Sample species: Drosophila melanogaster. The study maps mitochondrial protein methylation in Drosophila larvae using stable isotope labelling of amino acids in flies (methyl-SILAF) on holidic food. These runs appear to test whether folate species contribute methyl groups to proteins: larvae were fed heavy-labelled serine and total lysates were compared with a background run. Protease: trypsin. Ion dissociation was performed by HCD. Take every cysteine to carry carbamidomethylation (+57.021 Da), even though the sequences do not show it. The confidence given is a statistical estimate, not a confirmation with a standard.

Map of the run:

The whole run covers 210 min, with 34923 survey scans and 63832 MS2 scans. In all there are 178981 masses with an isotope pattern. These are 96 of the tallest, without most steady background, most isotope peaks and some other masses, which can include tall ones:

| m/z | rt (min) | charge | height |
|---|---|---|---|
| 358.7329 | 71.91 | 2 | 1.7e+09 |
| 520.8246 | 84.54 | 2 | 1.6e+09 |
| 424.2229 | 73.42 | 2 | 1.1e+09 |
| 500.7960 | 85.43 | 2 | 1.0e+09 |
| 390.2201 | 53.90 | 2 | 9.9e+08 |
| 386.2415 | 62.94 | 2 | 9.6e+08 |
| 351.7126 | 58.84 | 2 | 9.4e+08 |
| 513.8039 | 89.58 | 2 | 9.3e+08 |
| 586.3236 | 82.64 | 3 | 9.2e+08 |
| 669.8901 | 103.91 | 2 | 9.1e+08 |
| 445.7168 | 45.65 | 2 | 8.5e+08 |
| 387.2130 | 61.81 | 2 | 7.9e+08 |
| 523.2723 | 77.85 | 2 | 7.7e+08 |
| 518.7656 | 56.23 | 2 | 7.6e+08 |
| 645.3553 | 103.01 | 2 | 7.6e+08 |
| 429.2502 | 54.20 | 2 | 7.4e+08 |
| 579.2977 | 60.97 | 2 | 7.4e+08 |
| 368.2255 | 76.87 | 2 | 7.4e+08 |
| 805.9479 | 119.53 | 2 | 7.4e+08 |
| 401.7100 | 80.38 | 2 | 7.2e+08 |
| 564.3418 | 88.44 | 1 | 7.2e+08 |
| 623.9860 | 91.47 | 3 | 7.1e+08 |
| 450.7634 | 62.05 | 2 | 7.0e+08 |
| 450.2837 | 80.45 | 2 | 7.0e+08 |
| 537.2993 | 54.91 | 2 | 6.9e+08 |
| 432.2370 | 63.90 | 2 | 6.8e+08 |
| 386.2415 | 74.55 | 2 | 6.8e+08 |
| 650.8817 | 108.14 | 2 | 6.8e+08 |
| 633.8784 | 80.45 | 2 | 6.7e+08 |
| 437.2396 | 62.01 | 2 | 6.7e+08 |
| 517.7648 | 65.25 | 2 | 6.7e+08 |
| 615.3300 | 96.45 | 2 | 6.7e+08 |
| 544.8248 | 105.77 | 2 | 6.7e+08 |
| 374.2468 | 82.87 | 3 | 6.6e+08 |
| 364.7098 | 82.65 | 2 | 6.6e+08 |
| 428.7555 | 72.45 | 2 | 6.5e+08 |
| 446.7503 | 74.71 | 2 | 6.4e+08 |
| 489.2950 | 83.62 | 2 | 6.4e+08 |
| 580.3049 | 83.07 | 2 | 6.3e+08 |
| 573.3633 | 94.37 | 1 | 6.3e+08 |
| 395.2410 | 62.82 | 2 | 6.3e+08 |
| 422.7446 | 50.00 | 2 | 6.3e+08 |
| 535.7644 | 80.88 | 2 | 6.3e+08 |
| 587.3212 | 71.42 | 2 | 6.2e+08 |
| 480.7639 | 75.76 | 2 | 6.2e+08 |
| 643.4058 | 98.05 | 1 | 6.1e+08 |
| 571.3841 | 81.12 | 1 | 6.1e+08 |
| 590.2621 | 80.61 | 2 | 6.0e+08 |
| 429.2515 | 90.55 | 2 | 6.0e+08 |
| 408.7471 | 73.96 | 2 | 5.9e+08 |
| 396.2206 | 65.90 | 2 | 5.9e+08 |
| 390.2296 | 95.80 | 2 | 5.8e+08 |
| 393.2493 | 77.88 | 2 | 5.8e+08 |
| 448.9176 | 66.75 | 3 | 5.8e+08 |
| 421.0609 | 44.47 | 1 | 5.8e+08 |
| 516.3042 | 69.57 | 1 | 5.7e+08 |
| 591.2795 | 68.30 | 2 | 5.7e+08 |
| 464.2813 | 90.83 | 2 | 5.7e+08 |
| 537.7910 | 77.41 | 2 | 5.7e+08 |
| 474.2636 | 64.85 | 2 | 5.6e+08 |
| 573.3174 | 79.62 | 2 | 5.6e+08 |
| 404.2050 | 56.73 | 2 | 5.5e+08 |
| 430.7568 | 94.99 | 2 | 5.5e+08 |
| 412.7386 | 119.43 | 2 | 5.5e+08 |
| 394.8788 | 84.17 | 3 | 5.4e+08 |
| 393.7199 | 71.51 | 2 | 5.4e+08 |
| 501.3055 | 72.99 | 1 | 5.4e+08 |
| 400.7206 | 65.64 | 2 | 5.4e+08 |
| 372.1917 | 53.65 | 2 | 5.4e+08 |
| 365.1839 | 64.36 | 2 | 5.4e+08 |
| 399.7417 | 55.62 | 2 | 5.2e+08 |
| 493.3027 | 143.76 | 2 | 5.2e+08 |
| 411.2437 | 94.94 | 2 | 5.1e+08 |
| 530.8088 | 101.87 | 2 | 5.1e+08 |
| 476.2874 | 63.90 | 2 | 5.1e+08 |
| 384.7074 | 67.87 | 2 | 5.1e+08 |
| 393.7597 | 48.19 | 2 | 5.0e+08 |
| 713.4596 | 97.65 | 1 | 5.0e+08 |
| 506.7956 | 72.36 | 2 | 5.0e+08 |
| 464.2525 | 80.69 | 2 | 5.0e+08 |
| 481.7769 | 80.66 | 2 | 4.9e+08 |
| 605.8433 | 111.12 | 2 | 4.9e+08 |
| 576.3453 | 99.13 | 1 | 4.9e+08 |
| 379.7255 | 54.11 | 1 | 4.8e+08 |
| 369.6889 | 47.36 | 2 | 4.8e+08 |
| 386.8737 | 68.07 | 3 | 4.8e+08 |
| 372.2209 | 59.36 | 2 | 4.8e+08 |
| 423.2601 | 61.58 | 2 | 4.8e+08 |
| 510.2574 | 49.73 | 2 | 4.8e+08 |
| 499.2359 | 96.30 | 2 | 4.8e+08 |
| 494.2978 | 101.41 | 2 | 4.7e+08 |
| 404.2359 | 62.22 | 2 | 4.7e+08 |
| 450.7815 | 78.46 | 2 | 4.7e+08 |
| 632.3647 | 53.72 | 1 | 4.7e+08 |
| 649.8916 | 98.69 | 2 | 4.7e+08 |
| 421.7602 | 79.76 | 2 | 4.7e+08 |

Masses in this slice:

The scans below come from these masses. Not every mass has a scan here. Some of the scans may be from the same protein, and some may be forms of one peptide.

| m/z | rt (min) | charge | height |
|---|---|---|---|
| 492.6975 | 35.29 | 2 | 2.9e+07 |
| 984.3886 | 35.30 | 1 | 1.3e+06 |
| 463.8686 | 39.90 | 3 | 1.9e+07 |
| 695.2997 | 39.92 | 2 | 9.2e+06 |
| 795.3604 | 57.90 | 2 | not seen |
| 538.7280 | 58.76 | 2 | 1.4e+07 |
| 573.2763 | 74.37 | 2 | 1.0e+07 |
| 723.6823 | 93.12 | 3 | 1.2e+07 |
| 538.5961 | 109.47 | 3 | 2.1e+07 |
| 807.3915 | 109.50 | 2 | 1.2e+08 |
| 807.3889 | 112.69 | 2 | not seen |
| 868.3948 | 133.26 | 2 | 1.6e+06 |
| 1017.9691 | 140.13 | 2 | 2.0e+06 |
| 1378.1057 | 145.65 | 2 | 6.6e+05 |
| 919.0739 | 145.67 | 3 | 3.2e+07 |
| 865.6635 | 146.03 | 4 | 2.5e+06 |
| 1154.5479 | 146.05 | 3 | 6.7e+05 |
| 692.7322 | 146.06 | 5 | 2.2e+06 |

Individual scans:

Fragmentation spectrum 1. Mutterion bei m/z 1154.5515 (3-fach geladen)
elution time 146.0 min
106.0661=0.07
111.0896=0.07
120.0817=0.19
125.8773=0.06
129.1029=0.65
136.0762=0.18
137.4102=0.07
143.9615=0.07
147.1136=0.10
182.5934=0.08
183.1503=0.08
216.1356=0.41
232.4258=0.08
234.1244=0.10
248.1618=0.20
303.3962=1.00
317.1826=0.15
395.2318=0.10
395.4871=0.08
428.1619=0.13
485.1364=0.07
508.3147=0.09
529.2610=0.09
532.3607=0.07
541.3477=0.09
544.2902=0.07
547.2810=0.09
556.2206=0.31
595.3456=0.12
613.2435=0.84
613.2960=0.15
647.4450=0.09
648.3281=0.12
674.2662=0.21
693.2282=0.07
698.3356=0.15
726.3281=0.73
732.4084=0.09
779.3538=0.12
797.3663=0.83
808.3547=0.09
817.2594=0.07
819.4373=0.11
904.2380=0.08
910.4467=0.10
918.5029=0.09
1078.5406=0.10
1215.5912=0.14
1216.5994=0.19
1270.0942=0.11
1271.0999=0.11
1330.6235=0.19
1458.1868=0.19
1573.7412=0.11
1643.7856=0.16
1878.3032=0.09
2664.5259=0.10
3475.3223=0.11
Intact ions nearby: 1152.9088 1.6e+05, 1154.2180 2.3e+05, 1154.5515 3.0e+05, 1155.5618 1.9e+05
Interpreted peaks:
147.1136: y1
248.1618: y2
395.2318: y3
508.3147: y4
595.3456: y5
732.4084: y6
819.4373: y7
918.5029: y8
1078.5406: y9
1215.5912: y10
1330.6235: y11
1643.7856: y14
1270.0942: y21^2
216.1356: b2
317.1826: b3
547.2810: b5
648.3281: b6
808.3547: b7
129.1029: y1-H2O
529.2610: b5-H2O
120.0817: immonium F
136.0762: immonium Y
1216.5994: y10+i
Call: SKTTETCIEELFDYVAELDHCVSHSLFTK via the M+2 peak
Posterior probability: 99%
From: RH21839p (CG41623-RA, D2NUK7)

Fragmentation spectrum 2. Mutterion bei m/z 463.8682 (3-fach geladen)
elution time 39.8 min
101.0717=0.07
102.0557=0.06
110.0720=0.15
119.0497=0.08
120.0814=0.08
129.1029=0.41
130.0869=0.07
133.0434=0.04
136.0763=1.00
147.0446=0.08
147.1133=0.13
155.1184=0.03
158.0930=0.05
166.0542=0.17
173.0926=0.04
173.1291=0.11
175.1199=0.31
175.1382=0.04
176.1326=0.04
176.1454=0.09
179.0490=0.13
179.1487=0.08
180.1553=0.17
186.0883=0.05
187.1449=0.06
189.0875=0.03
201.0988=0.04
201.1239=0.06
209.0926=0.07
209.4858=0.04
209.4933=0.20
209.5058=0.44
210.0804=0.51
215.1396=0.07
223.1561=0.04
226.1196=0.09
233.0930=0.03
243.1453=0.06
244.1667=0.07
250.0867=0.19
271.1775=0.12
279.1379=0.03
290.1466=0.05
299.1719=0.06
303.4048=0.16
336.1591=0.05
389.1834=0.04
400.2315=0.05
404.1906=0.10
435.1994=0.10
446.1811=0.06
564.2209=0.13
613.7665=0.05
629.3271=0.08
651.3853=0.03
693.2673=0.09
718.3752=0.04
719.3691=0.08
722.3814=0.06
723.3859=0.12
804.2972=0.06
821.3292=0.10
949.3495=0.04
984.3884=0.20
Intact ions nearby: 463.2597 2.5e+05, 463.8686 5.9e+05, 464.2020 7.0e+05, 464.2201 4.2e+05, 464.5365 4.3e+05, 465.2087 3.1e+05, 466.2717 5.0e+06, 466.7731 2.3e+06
Interpreted peaks:
175.1199: y1
290.1466: y2
404.1906: y3
564.2209: y4
693.2673: y5
821.3292: y6
984.3884: y7
613.7665: y9^2
158.0930: y1-NH3
804.2972: y6-NH3
389.1834: b3-NH3
101.0717: immonium Q
102.0557: immonium E
133.0434: immonium C(cam)
136.0763: immonium Y
Call: YNKYQECNDR
Posterior probability: 99%
From: RH21839p (CG41623-RA, D2NUK7)

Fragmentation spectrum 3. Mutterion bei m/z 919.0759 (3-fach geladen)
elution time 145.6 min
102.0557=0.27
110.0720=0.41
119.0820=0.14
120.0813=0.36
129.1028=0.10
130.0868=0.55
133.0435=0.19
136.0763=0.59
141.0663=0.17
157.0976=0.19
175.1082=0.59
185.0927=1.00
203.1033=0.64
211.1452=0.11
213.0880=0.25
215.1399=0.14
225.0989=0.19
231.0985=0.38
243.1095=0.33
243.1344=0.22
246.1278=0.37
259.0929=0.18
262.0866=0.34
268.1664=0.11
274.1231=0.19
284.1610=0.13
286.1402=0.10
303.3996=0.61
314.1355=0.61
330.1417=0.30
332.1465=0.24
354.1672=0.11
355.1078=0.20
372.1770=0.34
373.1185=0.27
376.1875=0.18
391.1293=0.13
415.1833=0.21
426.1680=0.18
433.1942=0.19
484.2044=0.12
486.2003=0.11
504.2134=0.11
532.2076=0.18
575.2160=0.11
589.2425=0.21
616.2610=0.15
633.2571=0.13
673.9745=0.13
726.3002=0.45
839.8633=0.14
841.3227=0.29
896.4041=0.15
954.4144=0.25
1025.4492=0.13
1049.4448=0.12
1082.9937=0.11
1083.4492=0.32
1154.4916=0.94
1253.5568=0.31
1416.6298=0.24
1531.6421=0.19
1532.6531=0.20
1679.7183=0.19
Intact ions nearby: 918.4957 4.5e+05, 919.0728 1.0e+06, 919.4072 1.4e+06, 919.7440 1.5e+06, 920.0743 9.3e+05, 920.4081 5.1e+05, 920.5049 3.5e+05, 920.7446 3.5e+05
Interpreted peaks:
243.1095: y2
330.1417: y3
589.2425: y5
726.3002: y6
841.3227: y7
954.4144: y8
1083.4492: y9
1154.4916: y10
1253.5568: y11
1416.6298: y12
1531.6421: y13
839.8633: y14^2
896.4041: y15^2
1025.4492: y17^2
203.1033: b2
332.1465: b3
433.1942: b4
225.0989: y2-H2O
185.0927: b2-H2O
314.1355: b3-H2O
415.1833: b4-H2O
575.2160: b5-H2O
175.1082: a2
213.0880: int TE-H2O
215.1399: int IE-CO
231.0985: int TE
243.1344: int IE
246.1278: int CI-CO
259.0929: int EE
262.0866: int TC
274.1231: int CI
354.1672: int IEE-H2O
372.1770: int IEE
373.1185: int ETC-H2O
376.1875: int LFD
391.1293: int ETC
426.1680: int FDY
504.2134: int ETCI
532.2076: int CIEE
102.0557: immonium E
110.0720: immonium H
120.0813: immonium F
133.0435: immonium C(cam)
136.0763: immonium Y
1532.6531: y13+i
Call: TTETCIEELFDYVAELDHCVSHS
Posterior probability: 99%
From: RH21839p (CG41623-RA, D2NUK7)

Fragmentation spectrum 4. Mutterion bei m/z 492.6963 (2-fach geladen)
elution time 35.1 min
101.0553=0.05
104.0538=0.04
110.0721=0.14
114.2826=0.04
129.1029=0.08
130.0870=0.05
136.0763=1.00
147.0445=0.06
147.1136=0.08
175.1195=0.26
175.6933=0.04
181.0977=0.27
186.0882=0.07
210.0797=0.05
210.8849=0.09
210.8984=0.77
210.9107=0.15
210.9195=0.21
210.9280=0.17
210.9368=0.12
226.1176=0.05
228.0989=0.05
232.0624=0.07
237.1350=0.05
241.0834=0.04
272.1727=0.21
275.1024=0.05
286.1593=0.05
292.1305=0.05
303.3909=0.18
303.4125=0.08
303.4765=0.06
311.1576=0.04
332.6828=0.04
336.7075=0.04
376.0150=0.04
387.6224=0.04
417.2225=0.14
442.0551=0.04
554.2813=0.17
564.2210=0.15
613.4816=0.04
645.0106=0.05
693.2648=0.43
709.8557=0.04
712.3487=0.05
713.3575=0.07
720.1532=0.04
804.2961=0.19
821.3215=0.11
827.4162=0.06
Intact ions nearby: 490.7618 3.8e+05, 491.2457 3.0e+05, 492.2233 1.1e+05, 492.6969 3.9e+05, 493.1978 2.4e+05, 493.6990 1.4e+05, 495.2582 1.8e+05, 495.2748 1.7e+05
Against scan 2, the neutral mass is about 405.20 Da lighter. Shared peaks include scan 2's y1, y4, y5 and y6.
Interpreted peaks:
175.1195: y1
564.2210: y4
693.2648: y5
821.3215: y6
292.1305: b2
804.2961: y6-NH3
275.1024: b2-NH3
136.0763: immonium Y
Call: YQECNDR
Posterior probability: 95%
From: RH21839p (CG41623-RA, D2NUK7)

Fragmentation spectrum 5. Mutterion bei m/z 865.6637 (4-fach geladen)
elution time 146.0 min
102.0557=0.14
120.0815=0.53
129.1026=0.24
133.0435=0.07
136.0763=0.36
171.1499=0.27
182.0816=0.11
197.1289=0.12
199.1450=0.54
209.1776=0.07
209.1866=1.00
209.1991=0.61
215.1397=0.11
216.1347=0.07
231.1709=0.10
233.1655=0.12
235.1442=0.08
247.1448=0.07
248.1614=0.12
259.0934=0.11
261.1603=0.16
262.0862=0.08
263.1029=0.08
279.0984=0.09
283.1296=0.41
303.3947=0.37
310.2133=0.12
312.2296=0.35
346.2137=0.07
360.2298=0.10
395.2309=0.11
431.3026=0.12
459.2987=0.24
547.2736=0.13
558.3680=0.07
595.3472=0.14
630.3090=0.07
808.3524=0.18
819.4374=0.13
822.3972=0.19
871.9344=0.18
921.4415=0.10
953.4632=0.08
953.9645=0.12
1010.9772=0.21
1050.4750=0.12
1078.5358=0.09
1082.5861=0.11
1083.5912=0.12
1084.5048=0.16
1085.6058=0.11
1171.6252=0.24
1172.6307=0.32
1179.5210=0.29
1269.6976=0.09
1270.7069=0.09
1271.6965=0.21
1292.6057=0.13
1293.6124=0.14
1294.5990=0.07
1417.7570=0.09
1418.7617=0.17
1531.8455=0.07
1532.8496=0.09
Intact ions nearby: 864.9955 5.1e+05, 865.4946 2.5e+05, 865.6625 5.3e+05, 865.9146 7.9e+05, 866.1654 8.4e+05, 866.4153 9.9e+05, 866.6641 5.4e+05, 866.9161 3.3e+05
Interpreted peaks:
248.1614: y2
395.2309: y3
595.3472: y5
819.4374: y7
1078.5358: y9
822.3972: y14^2
871.9344: y15^2
953.4632: y16^2
1010.9772: y17^2
1084.5048: y18^2
216.1347: b2
547.2736: b5
808.3524: b7
921.4415: b8
1050.4750: b9
1179.5210: b10
1292.6057: b11
129.1026: y1-H2O
630.3090: b6-H2O
102.0557: immonium E
120.0815: immonium F
133.0435: immonium C(cam)
136.0763: immonium Y
953.9645: y16^2+i
1293.6124: b11+i
Call: SKTTETCIEELFDYVAELDHCVSHSLFTK
Posterior probability: 99%
From: RH21839p (CG41623-RA, D2NUK7)

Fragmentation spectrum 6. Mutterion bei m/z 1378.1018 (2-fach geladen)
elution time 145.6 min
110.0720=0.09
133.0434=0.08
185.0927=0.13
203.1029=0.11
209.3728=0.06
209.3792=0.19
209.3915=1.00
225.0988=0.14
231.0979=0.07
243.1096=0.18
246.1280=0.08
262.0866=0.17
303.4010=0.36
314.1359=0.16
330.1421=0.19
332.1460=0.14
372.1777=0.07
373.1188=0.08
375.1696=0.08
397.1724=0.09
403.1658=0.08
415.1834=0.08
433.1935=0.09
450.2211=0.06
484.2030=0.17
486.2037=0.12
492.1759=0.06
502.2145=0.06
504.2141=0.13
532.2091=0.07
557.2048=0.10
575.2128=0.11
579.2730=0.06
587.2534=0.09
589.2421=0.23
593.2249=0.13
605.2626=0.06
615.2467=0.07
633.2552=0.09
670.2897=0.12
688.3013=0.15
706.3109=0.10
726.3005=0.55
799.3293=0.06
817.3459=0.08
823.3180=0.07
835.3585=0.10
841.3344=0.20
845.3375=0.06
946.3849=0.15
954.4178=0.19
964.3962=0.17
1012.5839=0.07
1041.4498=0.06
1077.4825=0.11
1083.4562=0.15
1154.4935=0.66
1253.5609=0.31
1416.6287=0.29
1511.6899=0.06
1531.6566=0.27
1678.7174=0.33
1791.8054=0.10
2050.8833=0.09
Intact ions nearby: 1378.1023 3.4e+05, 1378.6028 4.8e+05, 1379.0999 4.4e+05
Same neutral mass as scan 3, in a different charge state and at about the same time. The peaks in common include that scan's y6, y7, y8, y9, y10, y11, y12 and y13.
Interpreted peaks:
243.1096: y2
330.1421: y3
589.2421: y5
726.3005: y6
841.3344: y7
954.4178: y8
1083.4562: y9
1154.4935: y10
1253.5609: y11
1416.6287: y12
1531.6566: y13
1678.7174: y14
1791.8054: y15
203.1029: b2
332.1460: b3
433.1935: b4
593.2249: b5
706.3109: b6
835.3585: b7
964.3962: b8
1077.4825: b9
225.0988: y2-H2O
823.3180: y7-H2O
185.0927: b2-H2O
314.1359: b3-H2O
415.1834: b4-H2O
575.2128: b5-H2O
688.3013: b6-H2O
817.3459: b7-H2O
946.3849: b8-H2O
231.0979: int TE
262.0866: int TC
372.1777: int IEE
375.1696: int TCI
403.1658: int CIE
492.1759: int TETC
504.2141: int ETCI
532.2091: int CIEE
110.0720: immonium H
133.0434: immonium C(cam)
Call: TTETCIEELFDYVAELDHCVSHS
Posterior probability: 99%
From: RH21839p (CG41623-RA, D2NUK7)

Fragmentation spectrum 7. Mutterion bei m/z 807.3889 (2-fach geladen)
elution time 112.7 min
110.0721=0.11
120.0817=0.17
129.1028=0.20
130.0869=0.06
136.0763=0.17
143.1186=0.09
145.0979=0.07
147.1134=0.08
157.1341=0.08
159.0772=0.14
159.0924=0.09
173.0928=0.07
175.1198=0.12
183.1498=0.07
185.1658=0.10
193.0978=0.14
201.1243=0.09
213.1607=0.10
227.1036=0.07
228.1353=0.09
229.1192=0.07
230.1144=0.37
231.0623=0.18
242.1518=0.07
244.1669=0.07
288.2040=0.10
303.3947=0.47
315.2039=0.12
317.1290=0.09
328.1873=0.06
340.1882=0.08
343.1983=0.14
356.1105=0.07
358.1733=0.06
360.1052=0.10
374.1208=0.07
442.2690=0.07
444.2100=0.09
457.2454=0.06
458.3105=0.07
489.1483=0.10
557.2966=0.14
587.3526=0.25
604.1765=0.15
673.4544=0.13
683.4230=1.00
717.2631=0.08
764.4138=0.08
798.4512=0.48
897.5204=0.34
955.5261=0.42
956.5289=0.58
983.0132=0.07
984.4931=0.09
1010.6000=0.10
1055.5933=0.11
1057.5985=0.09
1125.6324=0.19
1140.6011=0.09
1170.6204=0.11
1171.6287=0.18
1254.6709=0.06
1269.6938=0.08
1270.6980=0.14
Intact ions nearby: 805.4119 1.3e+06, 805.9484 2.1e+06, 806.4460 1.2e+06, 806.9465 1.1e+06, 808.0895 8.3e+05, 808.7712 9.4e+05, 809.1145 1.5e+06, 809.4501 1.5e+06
Interpreted peaks:
175.1198: y1
288.2040: y2
458.3105: y4
683.4230: y6
798.4512: y7
897.5204: y8
1010.6000: y9
1125.6324: y10
1254.6709: y11
231.0623: b2
360.1052: b3
489.1483: b4
604.1765: b5
717.2631: b6
328.1873: int DLV
356.1105: int DEE-H2O
374.1208: int DEE
Call: DDEEDLVDPQAVLR
Posterior probability: 99%
From: RH21839p (CG41623-RA, D2NUK7)

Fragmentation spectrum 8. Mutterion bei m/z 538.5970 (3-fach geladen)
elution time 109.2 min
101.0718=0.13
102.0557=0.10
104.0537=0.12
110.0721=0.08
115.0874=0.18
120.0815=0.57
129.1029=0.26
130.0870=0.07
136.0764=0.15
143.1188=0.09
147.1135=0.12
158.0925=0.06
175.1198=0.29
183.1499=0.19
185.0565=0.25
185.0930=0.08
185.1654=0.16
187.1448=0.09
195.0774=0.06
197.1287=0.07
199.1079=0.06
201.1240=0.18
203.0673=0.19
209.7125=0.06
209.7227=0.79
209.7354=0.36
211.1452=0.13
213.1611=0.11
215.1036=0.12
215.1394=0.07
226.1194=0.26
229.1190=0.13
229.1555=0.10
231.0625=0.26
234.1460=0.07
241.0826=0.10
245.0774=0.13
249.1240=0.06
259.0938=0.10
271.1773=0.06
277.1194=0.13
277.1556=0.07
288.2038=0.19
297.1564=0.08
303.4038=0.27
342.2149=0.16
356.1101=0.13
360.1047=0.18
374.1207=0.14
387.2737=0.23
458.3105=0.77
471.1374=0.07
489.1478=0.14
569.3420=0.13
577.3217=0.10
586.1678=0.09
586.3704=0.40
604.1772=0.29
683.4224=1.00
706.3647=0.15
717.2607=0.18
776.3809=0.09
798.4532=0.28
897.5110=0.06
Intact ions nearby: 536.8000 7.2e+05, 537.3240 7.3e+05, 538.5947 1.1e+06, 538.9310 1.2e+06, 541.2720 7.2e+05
The same neutral mass as scan 7, at another charge, but 4 min earlier. The peaks in common include scan 7's b5, b6, y1, y2, y4, y6, y7 and y8.
Interpreted peaks:
175.1198: y1
288.2038: y2
387.2737: y3
458.3105: y4
586.3704: y5
683.4224: y6
342.2149: y6^2
798.4532: y7
897.5110: y8
231.0625: b2
360.1047: b3
489.1478: b4
604.1772: b5
717.2607: b6
158.0925: y1-NH3
271.1773: y2-NH3
569.3420: y5-NH3
471.1374: b4-H2O
586.1678: b5-H2O
203.0673: a2
185.1654: int LV-CO
201.1240: int DL-CO
213.1611: int LV
215.1036: int VD
226.1194: int PQ
229.1190: int DL
241.0826: int EE-H2O
245.0774: int DE
259.0938: int EE
297.1564: int PQA
356.1101: int DEE-H2O
374.1207: int DEE
101.0718: immonium Q
102.0557: immonium E
Call: DDEEDLVDPQAVLR
Posterior probability: 99%
From: RH21839p (CG41623-RA, D2NUK7)

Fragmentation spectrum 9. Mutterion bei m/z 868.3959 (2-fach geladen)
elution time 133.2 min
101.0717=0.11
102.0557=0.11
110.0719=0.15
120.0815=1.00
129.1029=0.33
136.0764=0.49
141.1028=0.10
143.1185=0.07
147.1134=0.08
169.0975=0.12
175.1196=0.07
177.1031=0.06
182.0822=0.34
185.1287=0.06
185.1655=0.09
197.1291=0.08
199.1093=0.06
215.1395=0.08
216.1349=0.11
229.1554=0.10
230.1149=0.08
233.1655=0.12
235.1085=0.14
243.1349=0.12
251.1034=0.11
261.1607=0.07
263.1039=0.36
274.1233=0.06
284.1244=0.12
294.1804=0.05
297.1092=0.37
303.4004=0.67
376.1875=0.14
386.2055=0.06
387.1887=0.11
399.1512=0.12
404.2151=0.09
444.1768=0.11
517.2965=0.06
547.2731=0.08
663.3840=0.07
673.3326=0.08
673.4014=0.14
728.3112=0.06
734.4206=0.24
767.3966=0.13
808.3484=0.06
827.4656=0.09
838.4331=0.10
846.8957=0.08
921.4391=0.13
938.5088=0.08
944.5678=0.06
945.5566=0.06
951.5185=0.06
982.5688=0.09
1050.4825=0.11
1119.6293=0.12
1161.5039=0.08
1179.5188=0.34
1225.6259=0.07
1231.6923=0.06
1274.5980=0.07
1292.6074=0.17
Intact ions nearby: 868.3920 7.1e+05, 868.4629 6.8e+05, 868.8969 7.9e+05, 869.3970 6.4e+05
Relative to scan 5, this peptide measures about 1723.85 Da lighter. Recurring here: that scan's b2, b5, b7, b8, b9, b10 and b11.
Interpreted peaks:
182.0822: y1
297.1092: y2
444.1768: y3
216.1349: b2
547.2731: b5
808.3484: b7
921.4391: b8
1050.4825: b9
1179.5188: b10
1292.6074: b11
199.1093: b2-NH3
1161.5039: b10-H2O
1274.5980: b11-H2O
376.1875: int LFD
102.0557: immonium E
120.0815: immonium F
136.0764: immonium Y
Call: SKTTETCIEELFDY
Posterior probability: 99%
From: RH21839p (CG41623-RA, D2NUK7)

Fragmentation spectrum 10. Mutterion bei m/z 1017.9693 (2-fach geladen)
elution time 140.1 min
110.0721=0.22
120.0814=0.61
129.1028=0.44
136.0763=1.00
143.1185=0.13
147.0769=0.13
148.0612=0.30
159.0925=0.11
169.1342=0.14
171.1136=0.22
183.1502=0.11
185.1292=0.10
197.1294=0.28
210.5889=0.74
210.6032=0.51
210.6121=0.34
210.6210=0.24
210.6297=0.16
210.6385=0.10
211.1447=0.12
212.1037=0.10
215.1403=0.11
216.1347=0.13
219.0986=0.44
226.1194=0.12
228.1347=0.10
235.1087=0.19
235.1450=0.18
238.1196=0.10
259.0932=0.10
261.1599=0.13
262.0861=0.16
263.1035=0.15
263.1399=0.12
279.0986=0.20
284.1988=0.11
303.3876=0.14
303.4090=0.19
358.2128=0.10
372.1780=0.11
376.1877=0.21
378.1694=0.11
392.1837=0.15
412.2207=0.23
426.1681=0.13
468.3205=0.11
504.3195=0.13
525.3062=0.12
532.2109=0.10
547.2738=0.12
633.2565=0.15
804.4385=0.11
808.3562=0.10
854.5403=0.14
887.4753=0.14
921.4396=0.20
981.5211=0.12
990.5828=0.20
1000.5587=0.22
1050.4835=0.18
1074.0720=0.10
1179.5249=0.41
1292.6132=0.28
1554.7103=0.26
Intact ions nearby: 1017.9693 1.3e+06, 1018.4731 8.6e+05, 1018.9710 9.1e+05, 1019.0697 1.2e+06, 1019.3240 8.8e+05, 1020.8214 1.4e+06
Compared with scan 9, this peptide measures about 299.15 Da heavier. Recurring here: that scan's b2, b5, b7, b8, b9, b10 and b11.
Interpreted peaks:
148.0612: y1
219.0986: y2
216.1347: b2
547.2738: b5
808.3562: b7
921.4396: b8
1050.4835: b9
1179.5249: b10
1292.6132: b11
1554.7103: b13
372.1780: int IEE
376.1877: int LFD
378.1694: int DYV
426.1681: int FDY
532.2109: int CIEE
120.0814: immonium F
136.0763: immonium Y
Call: SKTTETCIEELFDYVAE
Posterior probability: 99%
From: RH21839p (CG41623-RA, D2NUK7)

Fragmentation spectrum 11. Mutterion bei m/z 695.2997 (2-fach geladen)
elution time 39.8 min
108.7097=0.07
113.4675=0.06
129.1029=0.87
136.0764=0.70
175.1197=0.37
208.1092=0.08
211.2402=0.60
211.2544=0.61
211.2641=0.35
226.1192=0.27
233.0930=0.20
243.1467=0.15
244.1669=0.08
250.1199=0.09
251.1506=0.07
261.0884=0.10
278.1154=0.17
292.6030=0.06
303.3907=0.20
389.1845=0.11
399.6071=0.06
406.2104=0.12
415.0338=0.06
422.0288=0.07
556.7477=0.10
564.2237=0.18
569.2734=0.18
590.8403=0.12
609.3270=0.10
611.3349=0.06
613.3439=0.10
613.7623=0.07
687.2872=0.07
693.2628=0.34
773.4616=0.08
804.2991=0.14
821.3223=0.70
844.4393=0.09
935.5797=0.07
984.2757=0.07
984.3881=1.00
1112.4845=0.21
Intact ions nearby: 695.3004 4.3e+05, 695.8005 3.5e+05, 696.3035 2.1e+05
Same neutral mass as scan 2, at another charge and at about the same time. Recurring here: that scan's y1, y4, y5, y6, y7 and y9^2.
Interpreted peaks:
175.1197: y1
564.2237: y4
693.2628: y5
821.3223: y6
984.3881: y7
1112.4845: y8
556.7477: y8^2
613.7623: y9^2
278.1154: b2
406.2104: b3
569.2734: b4
804.2991: y6-NH3
261.0884: b2-NH3
389.1845: b3-NH3
250.1199: a2
243.1467: int NK
136.0764: immonium Y
Call: YNKYQECNDR
Posterior probability: 99%
From: RH21839p (CG41623-RA, D2NUK7)

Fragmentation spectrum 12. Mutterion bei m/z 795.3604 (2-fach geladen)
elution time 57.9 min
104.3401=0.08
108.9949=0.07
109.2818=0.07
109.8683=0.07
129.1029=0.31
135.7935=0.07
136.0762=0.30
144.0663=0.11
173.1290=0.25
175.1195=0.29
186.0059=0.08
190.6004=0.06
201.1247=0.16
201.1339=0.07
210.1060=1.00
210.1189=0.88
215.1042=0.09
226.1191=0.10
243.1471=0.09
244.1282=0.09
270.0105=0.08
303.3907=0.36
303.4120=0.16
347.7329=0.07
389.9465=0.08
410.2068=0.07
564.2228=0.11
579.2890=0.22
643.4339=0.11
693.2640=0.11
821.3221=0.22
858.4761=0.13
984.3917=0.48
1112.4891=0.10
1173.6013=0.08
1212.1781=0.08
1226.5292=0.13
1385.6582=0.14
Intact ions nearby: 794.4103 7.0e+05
Against scan 11, this peptide measures about 200.12 Da heavier. Shared peaks include scan 11's y1, y4, y5, y6, y7 and y8.
Interpreted peaks:
175.1195: y1
564.2228: y4
693.2640: y5
821.3221: y6
984.3917: y7
1112.4891: y8
1226.5292: y9
201.1247: b2
173.1290: a2
136.0762: immonium Y
Call: SLYNKYQECNDR
Posterior probability: 99%
From: RH21839p (CG41623-RA, D2NUK7)

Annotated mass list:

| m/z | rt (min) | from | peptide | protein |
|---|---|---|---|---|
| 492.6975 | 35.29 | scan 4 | YQECNDR | RH21839p (D2NUK7) |
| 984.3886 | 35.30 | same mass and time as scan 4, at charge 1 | YQECNDR | RH21839p (D2NUK7) |
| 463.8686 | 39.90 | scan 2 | YNKYQECNDR | RH21839p (D2NUK7) |
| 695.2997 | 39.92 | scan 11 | YNKYQECNDR | RH21839p (D2NUK7) |
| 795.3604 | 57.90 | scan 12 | SLYNKYQECNDR | RH21839p (D2NUK7) |
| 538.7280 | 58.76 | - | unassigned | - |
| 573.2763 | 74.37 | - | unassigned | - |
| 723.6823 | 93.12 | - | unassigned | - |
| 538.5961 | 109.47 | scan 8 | DDEEDLVDPQAVLR | RH21839p (D2NUK7) |
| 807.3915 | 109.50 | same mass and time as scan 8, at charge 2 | DDEEDLVDPQAVLR | RH21839p (D2NUK7) |
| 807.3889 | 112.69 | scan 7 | DDEEDLVDPQAVLR | RH21839p (D2NUK7) |
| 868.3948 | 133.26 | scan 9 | SKTTETCIEELFDY | RH21839p (D2NUK7) |
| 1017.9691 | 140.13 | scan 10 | SKTTETCIEELFDYVAE | RH21839p (D2NUK7) |
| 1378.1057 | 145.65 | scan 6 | TTETCIEELFDYVAELDHCVSHS | RH21839p (D2NUK7) |
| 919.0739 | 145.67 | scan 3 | TTETCIEELFDYVAELDHCVSHS | RH21839p (D2NUK7) |
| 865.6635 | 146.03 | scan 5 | SKTTETCIEELFDYVAELDHCVSHSLFTK | RH21839p (D2NUK7) |
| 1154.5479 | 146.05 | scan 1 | SKTTETCIEELFDYVAELDHCVSHSLFTK via the M+2 peak | RH21839p (D2NUK7) |
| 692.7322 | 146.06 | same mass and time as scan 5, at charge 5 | SKTTETCIEELFDYVAELDHCVSHSLFTK | RH21839p (D2NUK7) |

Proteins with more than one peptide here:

- Scans 1, 2, 3, 4, 5, 6, 7, 8, 9, 10, 11 and 12: 8 peptides of RH21839p (CG41623-RA, D2NUK7). These scans cover residues 35-48, 59-70 and 75-103 of its 105 residues.